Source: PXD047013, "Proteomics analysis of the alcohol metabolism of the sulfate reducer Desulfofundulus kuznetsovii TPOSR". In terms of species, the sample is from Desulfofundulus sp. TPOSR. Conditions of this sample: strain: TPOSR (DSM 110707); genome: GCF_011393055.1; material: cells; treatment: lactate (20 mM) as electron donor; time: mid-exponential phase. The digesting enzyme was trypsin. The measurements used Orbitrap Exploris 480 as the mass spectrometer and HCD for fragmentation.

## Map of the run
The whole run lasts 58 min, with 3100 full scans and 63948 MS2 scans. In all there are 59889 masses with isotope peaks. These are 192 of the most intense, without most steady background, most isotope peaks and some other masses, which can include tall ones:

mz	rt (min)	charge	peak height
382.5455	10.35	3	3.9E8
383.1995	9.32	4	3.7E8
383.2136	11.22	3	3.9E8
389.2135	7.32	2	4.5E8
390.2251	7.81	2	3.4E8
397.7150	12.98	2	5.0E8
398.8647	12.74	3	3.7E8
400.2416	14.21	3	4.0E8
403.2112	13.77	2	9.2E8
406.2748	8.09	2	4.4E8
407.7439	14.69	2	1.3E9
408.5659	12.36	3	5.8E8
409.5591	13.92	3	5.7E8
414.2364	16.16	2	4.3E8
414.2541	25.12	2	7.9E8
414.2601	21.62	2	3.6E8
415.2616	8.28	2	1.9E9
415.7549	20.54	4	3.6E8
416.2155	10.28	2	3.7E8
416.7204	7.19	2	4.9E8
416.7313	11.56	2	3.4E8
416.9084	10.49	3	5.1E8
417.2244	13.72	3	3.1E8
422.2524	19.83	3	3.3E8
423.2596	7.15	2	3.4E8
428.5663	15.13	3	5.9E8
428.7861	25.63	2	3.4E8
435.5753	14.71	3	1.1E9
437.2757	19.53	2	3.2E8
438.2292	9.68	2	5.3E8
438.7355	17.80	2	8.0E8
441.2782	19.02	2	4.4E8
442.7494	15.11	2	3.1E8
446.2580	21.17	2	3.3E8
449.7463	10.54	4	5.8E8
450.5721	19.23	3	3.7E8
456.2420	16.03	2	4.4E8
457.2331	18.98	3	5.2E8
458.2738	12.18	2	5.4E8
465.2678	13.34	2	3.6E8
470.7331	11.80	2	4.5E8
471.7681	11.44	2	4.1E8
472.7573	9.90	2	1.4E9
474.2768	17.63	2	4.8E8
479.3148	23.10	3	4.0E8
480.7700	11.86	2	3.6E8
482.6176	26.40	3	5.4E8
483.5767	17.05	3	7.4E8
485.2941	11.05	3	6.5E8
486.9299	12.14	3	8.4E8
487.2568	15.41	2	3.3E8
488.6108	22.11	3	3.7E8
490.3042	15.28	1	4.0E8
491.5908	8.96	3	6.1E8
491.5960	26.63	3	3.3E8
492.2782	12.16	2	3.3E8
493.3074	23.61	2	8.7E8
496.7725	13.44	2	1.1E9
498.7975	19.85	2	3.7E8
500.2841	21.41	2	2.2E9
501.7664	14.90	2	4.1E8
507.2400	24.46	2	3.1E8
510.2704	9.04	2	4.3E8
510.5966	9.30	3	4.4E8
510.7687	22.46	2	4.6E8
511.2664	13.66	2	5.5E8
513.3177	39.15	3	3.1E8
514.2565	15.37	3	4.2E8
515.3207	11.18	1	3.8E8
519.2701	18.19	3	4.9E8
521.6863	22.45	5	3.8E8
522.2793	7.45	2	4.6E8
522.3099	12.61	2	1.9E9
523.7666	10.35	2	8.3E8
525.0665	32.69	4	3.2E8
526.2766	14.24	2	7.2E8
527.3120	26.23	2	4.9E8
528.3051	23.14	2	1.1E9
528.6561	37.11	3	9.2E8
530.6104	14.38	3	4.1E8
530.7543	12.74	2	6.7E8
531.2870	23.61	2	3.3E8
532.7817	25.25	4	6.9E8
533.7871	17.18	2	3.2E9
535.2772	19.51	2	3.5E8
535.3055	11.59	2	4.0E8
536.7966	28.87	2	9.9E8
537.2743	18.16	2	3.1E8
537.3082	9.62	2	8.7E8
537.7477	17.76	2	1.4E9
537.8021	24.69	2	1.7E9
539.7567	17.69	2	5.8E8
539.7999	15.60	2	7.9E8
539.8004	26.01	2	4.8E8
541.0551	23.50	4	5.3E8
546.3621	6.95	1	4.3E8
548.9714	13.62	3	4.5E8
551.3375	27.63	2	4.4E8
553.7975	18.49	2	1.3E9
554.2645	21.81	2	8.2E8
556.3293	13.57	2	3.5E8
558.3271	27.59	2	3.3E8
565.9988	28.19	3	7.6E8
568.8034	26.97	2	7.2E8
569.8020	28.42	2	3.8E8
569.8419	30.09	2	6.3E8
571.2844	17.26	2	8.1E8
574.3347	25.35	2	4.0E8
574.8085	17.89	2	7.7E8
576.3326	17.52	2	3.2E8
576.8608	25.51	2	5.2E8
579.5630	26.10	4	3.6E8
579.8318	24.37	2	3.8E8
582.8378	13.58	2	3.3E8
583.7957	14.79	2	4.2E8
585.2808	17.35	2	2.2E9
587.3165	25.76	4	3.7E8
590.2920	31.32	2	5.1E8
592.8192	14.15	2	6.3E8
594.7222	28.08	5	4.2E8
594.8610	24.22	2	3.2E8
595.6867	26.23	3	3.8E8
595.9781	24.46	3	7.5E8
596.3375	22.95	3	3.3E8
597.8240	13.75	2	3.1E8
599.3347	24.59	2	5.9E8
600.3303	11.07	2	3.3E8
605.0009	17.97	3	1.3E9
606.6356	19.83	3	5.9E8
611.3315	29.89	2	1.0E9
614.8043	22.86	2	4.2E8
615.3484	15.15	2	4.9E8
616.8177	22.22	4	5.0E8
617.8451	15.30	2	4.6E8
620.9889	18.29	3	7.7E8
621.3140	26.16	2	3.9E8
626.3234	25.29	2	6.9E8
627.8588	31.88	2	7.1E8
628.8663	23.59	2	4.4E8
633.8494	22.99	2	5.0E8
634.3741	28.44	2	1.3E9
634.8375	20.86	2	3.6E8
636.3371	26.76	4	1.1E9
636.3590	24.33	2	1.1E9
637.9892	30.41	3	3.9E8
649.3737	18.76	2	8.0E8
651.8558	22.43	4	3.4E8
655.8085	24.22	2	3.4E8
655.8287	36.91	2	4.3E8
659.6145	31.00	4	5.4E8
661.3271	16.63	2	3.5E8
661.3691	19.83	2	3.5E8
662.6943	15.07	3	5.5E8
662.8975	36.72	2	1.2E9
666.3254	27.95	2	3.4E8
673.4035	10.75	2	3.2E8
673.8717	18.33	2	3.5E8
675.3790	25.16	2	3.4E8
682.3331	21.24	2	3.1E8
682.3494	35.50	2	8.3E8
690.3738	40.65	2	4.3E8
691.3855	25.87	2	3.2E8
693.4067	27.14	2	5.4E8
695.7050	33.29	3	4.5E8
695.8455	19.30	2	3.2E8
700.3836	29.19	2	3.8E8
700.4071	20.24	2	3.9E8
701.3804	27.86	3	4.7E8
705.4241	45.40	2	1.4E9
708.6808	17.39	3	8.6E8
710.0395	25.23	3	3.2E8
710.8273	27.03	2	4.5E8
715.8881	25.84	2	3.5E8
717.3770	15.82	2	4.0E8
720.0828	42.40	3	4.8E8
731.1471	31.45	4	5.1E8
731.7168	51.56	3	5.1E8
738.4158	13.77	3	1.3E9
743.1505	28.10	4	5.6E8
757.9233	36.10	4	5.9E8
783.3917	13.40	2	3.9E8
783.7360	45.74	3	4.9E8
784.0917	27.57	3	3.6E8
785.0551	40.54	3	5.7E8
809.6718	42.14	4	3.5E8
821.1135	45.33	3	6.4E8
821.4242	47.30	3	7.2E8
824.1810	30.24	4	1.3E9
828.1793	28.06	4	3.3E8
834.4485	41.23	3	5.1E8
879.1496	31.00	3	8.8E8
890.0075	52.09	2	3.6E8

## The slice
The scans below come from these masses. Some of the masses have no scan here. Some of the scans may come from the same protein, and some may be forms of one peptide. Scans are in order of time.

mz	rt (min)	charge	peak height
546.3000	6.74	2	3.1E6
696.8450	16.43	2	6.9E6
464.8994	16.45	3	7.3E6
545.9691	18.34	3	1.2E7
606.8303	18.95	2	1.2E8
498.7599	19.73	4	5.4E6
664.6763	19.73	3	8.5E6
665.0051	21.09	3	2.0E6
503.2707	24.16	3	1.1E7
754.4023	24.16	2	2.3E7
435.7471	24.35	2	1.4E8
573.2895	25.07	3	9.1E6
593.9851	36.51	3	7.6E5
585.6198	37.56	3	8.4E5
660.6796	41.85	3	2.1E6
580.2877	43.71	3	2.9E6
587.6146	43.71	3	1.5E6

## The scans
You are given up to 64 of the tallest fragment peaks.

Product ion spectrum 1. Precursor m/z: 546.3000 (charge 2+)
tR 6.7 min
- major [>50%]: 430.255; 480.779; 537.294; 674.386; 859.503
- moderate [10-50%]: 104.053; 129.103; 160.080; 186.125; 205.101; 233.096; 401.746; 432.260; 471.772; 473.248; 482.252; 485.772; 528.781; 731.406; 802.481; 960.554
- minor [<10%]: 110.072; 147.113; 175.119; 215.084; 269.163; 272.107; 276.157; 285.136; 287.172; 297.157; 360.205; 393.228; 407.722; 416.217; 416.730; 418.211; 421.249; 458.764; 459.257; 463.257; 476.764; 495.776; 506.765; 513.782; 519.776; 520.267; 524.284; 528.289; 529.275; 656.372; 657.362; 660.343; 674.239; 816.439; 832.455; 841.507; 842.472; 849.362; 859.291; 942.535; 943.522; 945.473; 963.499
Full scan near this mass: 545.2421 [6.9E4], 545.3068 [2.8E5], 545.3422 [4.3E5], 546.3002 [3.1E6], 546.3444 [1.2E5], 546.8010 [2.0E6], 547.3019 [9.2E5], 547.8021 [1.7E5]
Ion assignments: y1 +K (147.113); y2 +E (276.157); y3 +R (432.260); y5 +EI (674.386); y6 +K (802.481); y6++ (401.746); y7 +G (859.503); y7++ (430.255); y8 +T (960.554); y8++ (480.779); b2 +MT (233.096); b4 +GK (418.211); b6 +EI (660.343); b7 +R (816.439); b8 +E (945.473); b8++ (473.248); y1-H2O (129.103); y5-H2O (656.372); y5-NH3 (657.362); y6-NH3++ (393.228); y7-NH3 (842.472); y7-H2O++ (421.249); y8-H2O (942.535); y8-NH3 (943.522); y8-H2O++ (471.772); b2-H2O (215.084); b3-H2O (272.107); a2 (205.101); precursor-H2O++ (537.294); int GK (186.125); int TGK-H2O (269.163); int TGK (287.172); int TGKE (416.217); immonium M (104.053)
Likeliest peptide: MTGKEIREK (secure)

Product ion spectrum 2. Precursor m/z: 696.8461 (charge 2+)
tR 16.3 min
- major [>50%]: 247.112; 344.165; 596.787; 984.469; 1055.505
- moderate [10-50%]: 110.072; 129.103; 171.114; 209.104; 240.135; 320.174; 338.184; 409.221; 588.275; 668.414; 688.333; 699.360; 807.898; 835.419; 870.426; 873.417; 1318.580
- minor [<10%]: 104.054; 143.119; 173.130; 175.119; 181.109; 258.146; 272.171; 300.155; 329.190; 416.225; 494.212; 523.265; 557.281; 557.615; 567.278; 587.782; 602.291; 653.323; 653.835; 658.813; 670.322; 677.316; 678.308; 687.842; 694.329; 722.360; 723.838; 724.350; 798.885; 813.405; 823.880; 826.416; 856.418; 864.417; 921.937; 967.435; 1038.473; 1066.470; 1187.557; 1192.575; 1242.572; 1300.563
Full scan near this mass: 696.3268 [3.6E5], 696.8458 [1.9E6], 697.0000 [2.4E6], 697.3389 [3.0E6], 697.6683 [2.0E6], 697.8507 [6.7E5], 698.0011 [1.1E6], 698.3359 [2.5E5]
Ion assignments: y1 +R (175.119); y2 +P (272.171); y4 +SG (416.225); y6 +PW (699.360); y7 +N (813.405); y8 +G (870.426); y9 +N (984.469); y10 +A (1055.505); y11 +H (1192.575); y11++ (596.787); y12++ +L (653.323); b3 +SLH (338.184); b4 +A (409.221); b5 +N (523.265); b7 +GN (694.329); y9-NH3 (967.435); y10-NH3 (1038.473); y11-H2O++ (587.782); y11-NH3++ (588.275); b3-H2O (320.174); a2 (173.130); precursor-H2O++ (687.842); precursor-NH3++ (688.333); int HA-CO (181.109); int HA (209.104); immonium H (110.072)
Likeliest peptide: SLHANGNPWSGPR (secure)

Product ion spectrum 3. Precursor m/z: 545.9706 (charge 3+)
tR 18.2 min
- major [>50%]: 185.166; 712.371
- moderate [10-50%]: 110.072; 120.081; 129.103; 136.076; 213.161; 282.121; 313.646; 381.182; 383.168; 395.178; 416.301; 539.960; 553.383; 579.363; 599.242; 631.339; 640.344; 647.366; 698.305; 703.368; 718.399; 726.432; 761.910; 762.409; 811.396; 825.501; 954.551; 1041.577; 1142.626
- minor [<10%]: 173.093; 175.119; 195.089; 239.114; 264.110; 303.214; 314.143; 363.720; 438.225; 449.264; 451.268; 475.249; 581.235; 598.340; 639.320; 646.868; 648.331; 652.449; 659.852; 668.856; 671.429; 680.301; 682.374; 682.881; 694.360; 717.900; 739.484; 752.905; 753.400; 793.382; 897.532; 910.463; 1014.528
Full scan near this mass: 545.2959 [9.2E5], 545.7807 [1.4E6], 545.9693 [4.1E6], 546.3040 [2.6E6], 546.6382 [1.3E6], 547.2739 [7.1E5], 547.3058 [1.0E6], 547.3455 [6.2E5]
Ion assignments: y2 +RK (303.214); y3 +I (416.301); y4 +Y (579.363); y5 +F (726.432); y5++ (363.720); y6 +V (825.501); y7 +E (954.551); y8 +S (1041.577); y9 +T (1142.626); y10++ +H (640.344); y11++ +G (668.856); y12++ +S (712.371); y12+++ (475.249); y13++ +V (761.910); b2 +LV (213.161); b8 (811.396); b9 +V (910.463); y1-H2O (129.103); y10-H2O++ (631.339); y11-H2O++ (659.852); y12-H2O++ (703.368); y13-H2O++ (752.905); y13-NH3++ (753.400); b8-H2O (793.382); a2 (185.166); precursor-H2O+++ (539.960); int GH (195.089); int HT (239.114); int SGH-H2O (264.110); int SGH (282.121); int SGHT (383.168); immonium H (110.072); immonium F (120.081); immonium Y (136.076); y13++ 13C (762.409)
Likeliest peptide: LVSGHTSEVFYIRK (secure)

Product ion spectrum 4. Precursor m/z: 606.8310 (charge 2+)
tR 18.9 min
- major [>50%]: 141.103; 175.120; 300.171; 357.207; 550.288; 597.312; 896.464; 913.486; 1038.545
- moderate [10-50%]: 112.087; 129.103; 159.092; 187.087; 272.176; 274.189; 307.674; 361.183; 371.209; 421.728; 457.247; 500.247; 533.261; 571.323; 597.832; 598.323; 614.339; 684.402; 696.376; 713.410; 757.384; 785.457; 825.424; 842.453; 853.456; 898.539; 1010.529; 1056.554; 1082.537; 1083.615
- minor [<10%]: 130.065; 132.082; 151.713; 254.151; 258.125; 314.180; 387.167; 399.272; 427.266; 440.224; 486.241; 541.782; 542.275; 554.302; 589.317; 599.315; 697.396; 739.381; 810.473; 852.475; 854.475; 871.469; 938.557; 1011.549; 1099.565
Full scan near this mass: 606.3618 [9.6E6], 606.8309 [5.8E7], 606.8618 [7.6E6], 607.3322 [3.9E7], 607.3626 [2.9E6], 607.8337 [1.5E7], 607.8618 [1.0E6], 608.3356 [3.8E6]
Ion assignments: y1 +R (175.120); y3 +GE (361.183); y5 +PR (614.339); y5++ (307.674); y6 +V (713.410); y6++ (357.207); y7 +E (842.453); y7++ (421.728); y8 +A (913.486); y8++ (457.247); y9 +W (1099.565); y9++ (550.288); b2 +LW (300.171); b3 +A (371.209); b4 +E (500.247); b5 +V (599.315); b6 +P (696.376); b7 +R (852.475); b9 +GE (1038.545); y5-NH3 (597.312); y7-NH3 (825.424); y8-NH3 (896.464); y9-NH3 (1082.537); a2 (272.176); a5 (571.323); precursor-NH3++ (598.323); int WA (258.125); int WAE (387.167); int PRGE (440.224); immonium R-NH3 (112.087); immonium W (159.092)
Likeliest peptide: LWAEVPRGER (secure)

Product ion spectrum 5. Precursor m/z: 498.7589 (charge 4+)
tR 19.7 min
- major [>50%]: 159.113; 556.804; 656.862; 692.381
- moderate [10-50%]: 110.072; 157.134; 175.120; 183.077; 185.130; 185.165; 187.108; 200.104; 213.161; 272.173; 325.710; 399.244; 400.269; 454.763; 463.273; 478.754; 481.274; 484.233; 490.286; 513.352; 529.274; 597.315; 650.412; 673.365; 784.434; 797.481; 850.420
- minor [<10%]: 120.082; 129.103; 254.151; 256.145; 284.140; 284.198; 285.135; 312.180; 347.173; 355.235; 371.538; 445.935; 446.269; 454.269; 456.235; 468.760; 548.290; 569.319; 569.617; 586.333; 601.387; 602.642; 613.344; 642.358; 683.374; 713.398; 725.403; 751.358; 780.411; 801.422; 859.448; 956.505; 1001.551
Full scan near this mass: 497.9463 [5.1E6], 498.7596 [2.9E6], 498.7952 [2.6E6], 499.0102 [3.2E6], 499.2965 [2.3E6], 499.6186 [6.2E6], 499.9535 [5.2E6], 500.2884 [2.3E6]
Ion assignments: y5 (586.333); y6 +S (673.365); y7 +W (859.448); y8 +P (956.505); y8++ (478.754); y16+++ (569.617); y17+++ +V (602.642); b2 +SV (187.108); y1-H2O (129.103); b17-NH3++ (850.420); a2 (159.113); immonium H (110.072)
Likeliest peptide: SVVGSLHANGNPWSGPREK (probable)
Probable second peptide in the scan: VLAALPAEGR, 2+, precursor 498.80. Ions: y1 (175.120); b2 (213.161); b3 (284.198); b4 (355.235); y5 (529.274); y6 (642.358); y7 (713.398); y8 (784.434)

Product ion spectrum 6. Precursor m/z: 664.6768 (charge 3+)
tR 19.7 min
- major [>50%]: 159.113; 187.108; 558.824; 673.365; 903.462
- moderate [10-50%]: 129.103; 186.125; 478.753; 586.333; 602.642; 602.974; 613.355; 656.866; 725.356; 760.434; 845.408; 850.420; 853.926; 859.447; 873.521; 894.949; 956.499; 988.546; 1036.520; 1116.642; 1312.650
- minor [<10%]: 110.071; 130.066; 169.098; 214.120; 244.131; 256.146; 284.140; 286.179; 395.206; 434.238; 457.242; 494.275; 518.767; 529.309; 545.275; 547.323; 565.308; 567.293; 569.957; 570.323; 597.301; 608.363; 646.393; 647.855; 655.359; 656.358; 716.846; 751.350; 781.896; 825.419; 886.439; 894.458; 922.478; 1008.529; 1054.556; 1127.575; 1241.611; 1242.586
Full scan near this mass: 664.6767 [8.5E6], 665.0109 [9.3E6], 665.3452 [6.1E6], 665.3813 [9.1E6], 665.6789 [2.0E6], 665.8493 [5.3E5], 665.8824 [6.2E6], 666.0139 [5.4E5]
The same neutral mass as scan 5, at another charge and at about the same time. Shared peaks include that scan's b2, y5, y6, y7, y8, y8++ and y17+++.
Ion assignments: y4 (529.309); y5 +G (586.333); y6 +S (673.365); y7 +W (859.447); y8 +P (956.499); y8++ (478.753); y10 +GN (1127.575); y11 +N (1241.611); y12 +A (1312.650); y13++ +H (725.356); y14++ +L (781.896); y15++ +S (825.419); y16++ +G (853.926); y17++ +V (903.462); y17+++ (602.642); b2 +SV (187.108); b3 +V (286.179); b10 (922.478); b11 +N (1036.520); b11++ (518.767); b12++ +P (567.293); y1-H2O (129.103); y2-NH3++ (130.066); y6-H2O (655.359); y13-NH3++ (716.846); y16-NH3++ (845.408); y17-H2O++ (894.458); y17-NH3++ (894.949); b2-H2O (169.098); b17-NH3++ (850.420); a2 (159.113); a11 (1008.529); int VGS (244.131); int PW-CO (256.146); int PW (284.140); int GSLH (395.206); immonium H (110.071); y17+++ 13C (602.974)
Likeliest peptide: SVVGSLHANGNPWSGPREK (secure)
Probable second peptide in the scan: NVKDINVLTGTR, 2+, precursor 665.38. Ions: b2 (214.120); y4 (434.238); b4 (457.242); y5 (547.323); b5 (570.323); y6 (646.393); y7 (760.434); y8 (873.521); y9 (988.546); y10 (1116.642)

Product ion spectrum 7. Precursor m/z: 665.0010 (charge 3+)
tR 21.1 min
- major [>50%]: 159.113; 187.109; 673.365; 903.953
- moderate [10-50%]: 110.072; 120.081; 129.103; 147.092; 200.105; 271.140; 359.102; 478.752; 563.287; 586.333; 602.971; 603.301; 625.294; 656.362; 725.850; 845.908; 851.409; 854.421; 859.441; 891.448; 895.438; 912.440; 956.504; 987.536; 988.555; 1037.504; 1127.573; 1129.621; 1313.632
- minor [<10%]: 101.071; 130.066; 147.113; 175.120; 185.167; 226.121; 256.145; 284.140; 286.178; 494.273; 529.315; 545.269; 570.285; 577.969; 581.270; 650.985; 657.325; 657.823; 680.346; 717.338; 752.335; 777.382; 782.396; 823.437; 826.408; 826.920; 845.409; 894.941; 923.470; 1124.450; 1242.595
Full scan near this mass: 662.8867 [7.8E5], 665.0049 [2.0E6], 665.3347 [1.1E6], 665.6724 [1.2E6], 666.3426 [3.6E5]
Against scan 6, this peptide measures about 0.97 Da heavier. Recurring here: that scan's b3, y4, y5, y6, y7, y8, y8++ and y10. Shifted by that mass, divided by the ion's charge: scan 6's b10 to 923.470, b11 to 1037.504, y11 to 1242.595, y12 to 1313.632, y13++ to 725.850.
Ion assignments: y1 +K (147.113); y4 +PRE (529.315); y5 +G (586.333); y6 +S (673.365); y7 +W (859.441); y8 +P (956.504); y8++ (478.752); y10 +GN (1127.573); y11 +N[Deamidated] (1242.595); y12 +A (1313.632); y12++ (657.325); y13++ +H (725.850); y14++ +L (782.396); y16++ +GS (854.421); y17++ +V (903.953); y17+++ (602.971); b2 +SV (187.109); b3 +V (286.178); b10 (923.470); b11 +N (1037.504); y1-H2O (129.103); y2-NH3++ (130.066); y13-NH3++ (717.338); y16-H2O++ (845.409); y16-NH3++ (845.908); y17-H2O++ (894.941); y17-NH3++ (895.438); a2 (159.113); int PW-CO (256.145); int PW (284.140); immonium H (110.072); y17+++ 13C (603.301); y12++ 13C (657.823)
Likeliest peptide: SVVGSLHAN[Deamidated]GNPWSGPREK (secure)

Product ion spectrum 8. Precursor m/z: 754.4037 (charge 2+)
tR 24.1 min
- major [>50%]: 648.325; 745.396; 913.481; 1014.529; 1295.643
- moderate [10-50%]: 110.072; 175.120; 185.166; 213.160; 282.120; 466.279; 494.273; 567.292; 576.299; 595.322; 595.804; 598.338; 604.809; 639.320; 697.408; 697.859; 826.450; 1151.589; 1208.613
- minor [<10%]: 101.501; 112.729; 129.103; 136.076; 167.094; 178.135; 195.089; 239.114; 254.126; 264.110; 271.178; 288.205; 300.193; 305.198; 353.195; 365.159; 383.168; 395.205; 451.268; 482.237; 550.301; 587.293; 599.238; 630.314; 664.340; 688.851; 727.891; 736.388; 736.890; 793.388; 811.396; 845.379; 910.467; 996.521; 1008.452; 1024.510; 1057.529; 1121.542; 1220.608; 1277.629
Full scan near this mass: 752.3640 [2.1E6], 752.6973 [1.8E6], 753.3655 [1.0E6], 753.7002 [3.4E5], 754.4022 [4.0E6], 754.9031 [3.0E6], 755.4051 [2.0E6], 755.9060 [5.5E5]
Relative to scan 3, the neutral mass is about 128.10 Da lighter. The peaks in common include scan 3's b2, b8 and b9. Shifted by that mass: scan 3's y2 to 175.120 (y1 here), y3 to 288.205 (y2 here), y4 to 451.268 (y3 here), y5 to 598.338 (y4 here), y6 to 697.408 (y5 here).
Ion assignments: y1 +R (175.120); y2 +I (288.205); y3 +Y (451.268); y4 +F (598.338); y5 +V (697.408); y6 +E (826.450); y7 +S (913.481); y8 +T (1014.529); y9 +H (1151.589); y9++ (576.299); y10 +G (1208.613); y10++ (604.809); y11 +S (1295.643); y11++ (648.325); y12++ +V (697.859); b2 +LV (213.160); b3 +S (300.193); b5 +GH (494.273); b6 +T (595.322); b8 +SE (811.396); b9 +V (910.467); b10 +F (1057.529); b11 +Y (1220.608); y2-NH3 (271.178); y8-H2O (996.521); y9-H2O++ (567.292); y10-H2O++ (595.804); y11-H2O (1277.629); y11-H2O++ (639.320); y12-H2O++ (688.851); b7-H2O (664.340); b8-H2O (793.388); a2 (185.166); a5 (466.279); precursor-H2O++ (745.396); int GH-CO (167.094); int GH (195.089); int HT (239.114); int SGH-H2O (264.110); int SGH (282.120); int SGHT (383.168); immonium H (110.072); immonium Y (136.076)
Likeliest peptide: LVSGHTSEVFYIR (secure)

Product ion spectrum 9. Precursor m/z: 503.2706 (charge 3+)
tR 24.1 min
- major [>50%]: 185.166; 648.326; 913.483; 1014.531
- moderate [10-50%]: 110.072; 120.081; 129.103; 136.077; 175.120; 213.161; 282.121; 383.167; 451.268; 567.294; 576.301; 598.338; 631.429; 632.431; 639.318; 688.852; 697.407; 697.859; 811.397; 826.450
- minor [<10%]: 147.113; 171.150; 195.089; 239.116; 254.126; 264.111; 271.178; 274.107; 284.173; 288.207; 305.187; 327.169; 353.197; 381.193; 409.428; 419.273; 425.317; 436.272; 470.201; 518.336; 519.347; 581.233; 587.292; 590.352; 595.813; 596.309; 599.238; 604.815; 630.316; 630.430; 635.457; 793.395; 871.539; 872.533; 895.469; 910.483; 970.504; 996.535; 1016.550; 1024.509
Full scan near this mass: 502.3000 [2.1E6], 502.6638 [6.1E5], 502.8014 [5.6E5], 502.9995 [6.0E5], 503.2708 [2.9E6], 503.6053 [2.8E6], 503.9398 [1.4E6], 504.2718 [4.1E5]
The same neutral mass as scan 8, in a different charge state and at about the same time. Shared peaks include scan 8's y5, y6, y7, y8, y9++, y10++, y11++ and y12++.
Ion assignments: y1 +R (175.120); y2 +I (288.207); y3 +Y (451.268); y4 +F (598.338); y5 +V (697.407); y6 +E (826.450); y7 +S (913.483); y8 +T (1014.531); y9++ +H (576.301); y10++ +G (604.815); y11++ +S (648.326); y12++ +V (697.859); b2 +LV (213.161); b8 (811.397); y2-NH3 (271.178); y7-H2O (895.469); y9-H2O++ (567.294); y11-H2O++ (639.318); y12-H2O++ (688.852); b8-H2O (793.395); a2 (185.166); int GH (195.089); int HT (239.116); int SGH-H2O (264.111); int SGH (282.121); int VSGH (381.193); int SGHT (383.167); immonium H (110.072); immonium F (120.081); immonium Y (136.077)
Likeliest peptide: LVSGHTSEVFYIR (secure)

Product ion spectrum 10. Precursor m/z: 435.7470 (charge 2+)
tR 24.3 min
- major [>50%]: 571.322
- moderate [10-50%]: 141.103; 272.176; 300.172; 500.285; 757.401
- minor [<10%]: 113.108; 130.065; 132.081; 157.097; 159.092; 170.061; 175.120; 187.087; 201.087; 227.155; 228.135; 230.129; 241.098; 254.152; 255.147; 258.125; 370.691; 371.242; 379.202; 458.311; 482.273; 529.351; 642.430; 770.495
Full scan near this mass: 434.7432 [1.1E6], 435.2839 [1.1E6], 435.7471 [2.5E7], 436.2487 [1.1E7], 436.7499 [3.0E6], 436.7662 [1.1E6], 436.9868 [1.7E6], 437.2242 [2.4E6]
Relative to scan 4, the neutral mass is about 342.17 Da lighter. Shared peaks include that scan's b2 and y1. Shifted by that mass: scan 4's y5 to 272.176 (y2 here), y6 to 371.242 (y3 here), y7 to 500.285 (y4 here), y8 to 571.322 (y5 here), y9 to 757.401 (y6 here).
Ion assignments: y1 +R (175.120); y2 +P (272.176); y3 +V (371.242); y4 +E (500.285); y5 +A (571.322); y6 +W (757.401); y6++ (379.202); b2 +LW (300.172); y2-NH3 (255.147); y4-H2O (482.273); y6-NH3++ (370.691); int AE (201.087); int WA-CO (230.129); int WA (258.125); immonium W (159.092)
Likeliest peptide: LWAEVPR (secure)

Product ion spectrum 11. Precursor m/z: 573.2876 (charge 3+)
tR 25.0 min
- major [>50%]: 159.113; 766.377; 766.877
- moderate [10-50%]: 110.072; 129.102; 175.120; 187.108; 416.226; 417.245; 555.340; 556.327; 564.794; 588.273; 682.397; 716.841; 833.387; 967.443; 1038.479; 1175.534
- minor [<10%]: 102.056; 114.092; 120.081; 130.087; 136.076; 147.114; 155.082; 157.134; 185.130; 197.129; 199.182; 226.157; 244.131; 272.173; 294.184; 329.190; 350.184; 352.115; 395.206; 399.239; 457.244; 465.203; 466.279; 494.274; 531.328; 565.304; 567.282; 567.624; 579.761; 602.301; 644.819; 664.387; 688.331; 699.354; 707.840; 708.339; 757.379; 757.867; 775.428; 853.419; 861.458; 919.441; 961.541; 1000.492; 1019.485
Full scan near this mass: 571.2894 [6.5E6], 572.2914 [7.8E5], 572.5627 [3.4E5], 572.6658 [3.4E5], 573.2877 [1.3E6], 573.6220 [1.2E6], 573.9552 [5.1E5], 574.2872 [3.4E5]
Ion assignments: y1 +R (175.120); y2 +P (272.173); y4 +SG (416.226); y5 +W (602.301); y6 +P (699.354); y6++ (350.184); y9 +N[Ammonia-loss]GN (967.443); y10 +A (1038.479); y11 +H (1175.534); y11++ (588.273); y12++ +L (644.819); y13++ +S (688.331); y14++ +G (716.841); y15++ +V (766.377); b2 +SV (187.108); b11 (1019.485); y11-NH3++ (579.761); y14-H2O++ (707.840); y15-NH3++ (757.867); a2 (159.113); precursor-H2O+++ (567.282); int GP (155.082); int VGS (244.131); int GSLH (395.206); immonium H (110.072); y14-H2O++ 13C (708.339); y15++ 13C (766.877)
Likeliest peptide: SVVGSLHAN[Ammonia-loss]GNPWSGPR (outside chance) or SVVGSLHANGN[Ammonia-loss]PWSGPR (outside chance)
Same sequence; the site is what is uncertain.

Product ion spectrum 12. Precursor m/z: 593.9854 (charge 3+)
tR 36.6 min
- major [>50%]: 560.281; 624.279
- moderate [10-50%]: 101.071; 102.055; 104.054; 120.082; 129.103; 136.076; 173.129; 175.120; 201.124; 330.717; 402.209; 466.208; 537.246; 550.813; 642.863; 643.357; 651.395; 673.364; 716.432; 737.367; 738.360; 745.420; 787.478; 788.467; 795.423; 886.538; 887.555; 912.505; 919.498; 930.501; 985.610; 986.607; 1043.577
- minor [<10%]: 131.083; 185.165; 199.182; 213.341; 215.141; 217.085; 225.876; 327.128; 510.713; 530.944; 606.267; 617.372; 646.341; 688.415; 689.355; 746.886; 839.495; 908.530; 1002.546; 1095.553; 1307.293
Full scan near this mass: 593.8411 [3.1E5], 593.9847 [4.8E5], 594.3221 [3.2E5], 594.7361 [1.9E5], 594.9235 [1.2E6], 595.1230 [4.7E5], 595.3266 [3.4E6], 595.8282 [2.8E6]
Ion assignments: y1 +R (175.120); y4 +SM[Oxidation]G (466.208); y5 +A (537.246); y6 +S (624.279); y7 +L (737.367); b8 (930.501); b9 +L (1043.577); y4-CH4SO (402.209); y6-CH4SO (560.281); y6-H2O (606.267); y7-CH4SO (673.364); immonium E (102.055); immonium M (104.054)
Likeliest peptide: IKVMEISELLSASM[Oxidation]GR (probable)

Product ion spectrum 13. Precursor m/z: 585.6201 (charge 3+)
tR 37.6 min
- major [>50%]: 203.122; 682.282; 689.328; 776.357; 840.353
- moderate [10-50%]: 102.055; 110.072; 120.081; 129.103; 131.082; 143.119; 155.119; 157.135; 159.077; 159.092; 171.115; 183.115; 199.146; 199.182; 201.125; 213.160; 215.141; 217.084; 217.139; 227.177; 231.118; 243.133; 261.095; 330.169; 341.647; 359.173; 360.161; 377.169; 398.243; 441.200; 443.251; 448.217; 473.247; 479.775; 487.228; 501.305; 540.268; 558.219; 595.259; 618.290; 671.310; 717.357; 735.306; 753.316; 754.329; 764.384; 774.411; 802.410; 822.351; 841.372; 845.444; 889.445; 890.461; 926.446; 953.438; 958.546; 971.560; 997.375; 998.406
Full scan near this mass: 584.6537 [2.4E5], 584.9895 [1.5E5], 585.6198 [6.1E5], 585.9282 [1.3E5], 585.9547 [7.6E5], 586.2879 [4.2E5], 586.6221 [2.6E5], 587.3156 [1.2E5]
Ion assignments: y4 (448.217); y5 +M[Oxidation] (595.259); y6 +S (682.282); y6++ (341.647); y7 +A (753.316); y7++ (377.169); y8 +S (840.353); y9 +L (953.438); b2 +VM (231.118); b3 +E (360.161); b4 +I (473.247); b6 +SE (689.328); b7 +L (802.410); y2-H2O (217.084); y6-CH4SO (618.290); y7-H2O (735.306); y8-CH4SO (776.357); y8-H2O (822.351); y9-CH4SO (889.445); b6-H2O (671.310); a2 (203.122); a7 (774.411); int SA-CO (131.082); int SA (159.077); int IS-H2O (183.115); int LL-CO (199.182); int IS (201.125); int EI-CO (215.141); int LL (227.177); int EI (243.133); int ME (261.095); int EIS (330.169); int ISEL (443.251); immonium E (102.055)
Likeliest peptide: VMEISELLSASM[Oxidation]GRES (favoured) or VMELSELLSASM[Oxidation]GRES (outside chance)
These differ only by I and L, which have the same mass.

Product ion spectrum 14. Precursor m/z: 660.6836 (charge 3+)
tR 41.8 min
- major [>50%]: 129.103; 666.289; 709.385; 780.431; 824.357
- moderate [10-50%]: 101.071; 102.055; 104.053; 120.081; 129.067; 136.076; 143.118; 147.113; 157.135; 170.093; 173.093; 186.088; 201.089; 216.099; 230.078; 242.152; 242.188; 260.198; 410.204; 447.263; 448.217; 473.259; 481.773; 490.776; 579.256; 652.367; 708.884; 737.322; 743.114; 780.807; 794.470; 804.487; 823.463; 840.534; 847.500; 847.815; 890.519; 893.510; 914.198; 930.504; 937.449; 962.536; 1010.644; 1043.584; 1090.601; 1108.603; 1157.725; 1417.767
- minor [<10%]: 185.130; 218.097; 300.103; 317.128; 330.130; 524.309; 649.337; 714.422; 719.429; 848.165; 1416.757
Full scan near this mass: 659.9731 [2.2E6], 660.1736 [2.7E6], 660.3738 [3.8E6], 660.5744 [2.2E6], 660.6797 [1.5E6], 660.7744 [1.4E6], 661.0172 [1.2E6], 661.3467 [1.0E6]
Compared with scan 12, this peptide measures about 200.09 Da heavier. Recurring here: scan 12's b8 and b9. Shifted by that mass: scan 12's y4 to 666.289 (y6 here), y6 to 824.357 (y8 here), y7 to 937.449 (y9 here).
Ion assignments: y4 (448.217); y5 +M (579.256); y6 +S (666.289); y7 +A (737.322); y8 +S (824.357); y9 +L (937.449); b2 +IK (242.188); b6 (714.422); b8 +SE (930.504); b9 +L (1043.584); y4-NH3++ (216.099); immonium E (102.055); immonium M (104.053)
Likeliest peptide: IKVMEISELLSASMGRES (probable)

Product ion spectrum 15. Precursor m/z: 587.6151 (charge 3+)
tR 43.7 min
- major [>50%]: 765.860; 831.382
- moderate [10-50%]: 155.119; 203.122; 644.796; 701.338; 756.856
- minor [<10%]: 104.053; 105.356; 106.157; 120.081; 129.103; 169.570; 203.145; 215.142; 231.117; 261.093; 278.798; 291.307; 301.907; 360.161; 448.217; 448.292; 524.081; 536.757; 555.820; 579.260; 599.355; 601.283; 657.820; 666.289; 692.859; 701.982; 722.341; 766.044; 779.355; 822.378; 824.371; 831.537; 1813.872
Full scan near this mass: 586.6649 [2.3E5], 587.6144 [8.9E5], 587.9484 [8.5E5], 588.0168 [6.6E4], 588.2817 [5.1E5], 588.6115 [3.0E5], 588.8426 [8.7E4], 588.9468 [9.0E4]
Ion assignments: y4 (448.217); y5 +M (579.260); y6 +S (666.289); y11++ (601.283); y12++ +S (644.796); y13++ +I (701.338); y14++ +E (765.860); y15++ +M (831.382); b2 +VM (231.117); b3 +E (360.161); y14-H2O++ (756.856); y15-H2O++ (822.378); a2 (203.122); int ME (261.093); immonium M (104.053)
Likeliest peptide: VMEISELLSASMGRES with a sodium ion in place of a proton (+21.982 Da) (unlocalised) (uncertain) or VMELSELLSASMGRES, carrying a sodium ion in place of a proton (+21.982 Da) at an undetermined site (uncertain)
These differ only by I and L, which have the same mass.

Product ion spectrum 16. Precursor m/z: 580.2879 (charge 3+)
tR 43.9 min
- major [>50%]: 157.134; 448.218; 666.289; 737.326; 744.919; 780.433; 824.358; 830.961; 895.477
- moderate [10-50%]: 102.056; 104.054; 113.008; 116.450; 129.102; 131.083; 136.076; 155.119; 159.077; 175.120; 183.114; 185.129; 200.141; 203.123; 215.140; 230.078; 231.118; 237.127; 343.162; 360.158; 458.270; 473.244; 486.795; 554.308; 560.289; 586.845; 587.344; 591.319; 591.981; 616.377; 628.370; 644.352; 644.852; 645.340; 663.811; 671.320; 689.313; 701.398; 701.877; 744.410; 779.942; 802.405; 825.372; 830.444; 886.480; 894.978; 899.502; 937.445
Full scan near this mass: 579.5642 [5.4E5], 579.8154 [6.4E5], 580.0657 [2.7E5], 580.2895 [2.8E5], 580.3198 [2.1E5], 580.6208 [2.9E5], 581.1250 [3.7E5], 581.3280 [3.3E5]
Relative to scan 14, the neutral mass is about 241.19 Da lighter. Shared peaks include that scan's y4, y6, y7, y8 and y9. Shifted by that mass: that scan's b6 to 473.244 (b4 here), b8 to 689.313 (b6 here), b9 to 802.405 (b7 here).
Ion assignments: y4 (448.218); y6 +SM (666.289); y7 +A (737.326); y8 +S (824.358); y9 +L (937.445); b2 +VM (231.118); b3 +E (360.158); b4 +I (473.244); b6 +SE (689.313); b7 +L (802.405); a2 (203.123); immonium E (102.056); immonium M (104.054)
Likeliest peptide: VMEISELLSASMGRES (favoured) or VMELSELLSASMGRES (outside chance)
These differ only by I and L, which have the same mass.

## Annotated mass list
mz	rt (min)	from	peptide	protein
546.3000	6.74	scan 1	MTGKEIREK	alaS
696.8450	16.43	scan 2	SLHANGNPWSGPR	Fe-S oxidoreductase (A0A1M6L5A7)
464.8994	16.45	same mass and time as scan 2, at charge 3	SLHANGNPWSGPR	Fe-S oxidoreductase (A0A1M6L5A7)
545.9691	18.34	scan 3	LVSGHTSEVFYIRK	Fe-S oxidoreductase (A0A1M6L5A7)
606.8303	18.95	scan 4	LWAEVPRGER	Fe-S oxidoreductase (A0A1M6L5A7)
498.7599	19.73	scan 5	SVVGSLHANGNPWSGPREK	Fe-S oxidoreductase (A0A1M6L5A7)
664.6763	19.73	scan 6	SVVGSLHANGNPWSGPREK	Fe-S oxidoreductase (A0A1M6L5A7)
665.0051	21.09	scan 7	SVVGSLHAN[Deamidated]GNPWSGPREK	Fe-S oxidoreductase (A0A1M6L5A7)
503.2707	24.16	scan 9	LVSGHTSEVFYIR	Fe-S oxidoreductase (A0A1M6L5A7)
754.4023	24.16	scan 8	LVSGHTSEVFYIR	Fe-S oxidoreductase (A0A1M6L5A7)
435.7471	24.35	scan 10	LWAEVPR	Fe-S oxidoreductase (A0A1M6L5A7)
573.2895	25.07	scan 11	SVVGSLHAN[Ammonia-loss]GNPWSGPR (only a guess)	Fe-S oxidoreductase (A0A1M6L5A7), if the peptide is right
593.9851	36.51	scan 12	IKVMEISELLSASM[Oxidation]GR	Fe-S oxidoreductase (A0A1M6L5A7)
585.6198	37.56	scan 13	VMEISELLSASM[Oxidation]GRES (I or L uncertain)	Fe-S oxidoreductase (A0A1M6L5A7)
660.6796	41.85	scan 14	IKVMEISELLSASMGRES	Fe-S oxidoreductase (A0A1M6L5A7)
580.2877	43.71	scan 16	VMEISELLSASMGRES (I or L uncertain)	Fe-S oxidoreductase (A0A1M6L5A7)
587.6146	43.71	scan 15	VMEISELLSASMGRES plus a sodium ion in place of a proton (+21.982 Da), site not determined (I or L uncertain)	Fe-S oxidoreductase (A0A1M6L5A7)

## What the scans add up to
- Scans 2, 3, 4, 5, 6, 7, 8, 9, 10, 12, 13, 14, 15 and 16: 9 peptides of Fe-S oxidoreductase (SAMN02745219_03061, A0A1M6L5A7, Desulfofundulus thermosubterraneus). These scans cover residues 40-53, 113-131, 324-333 and 374-391 of its 391 residues. Scan 11 may belong here too.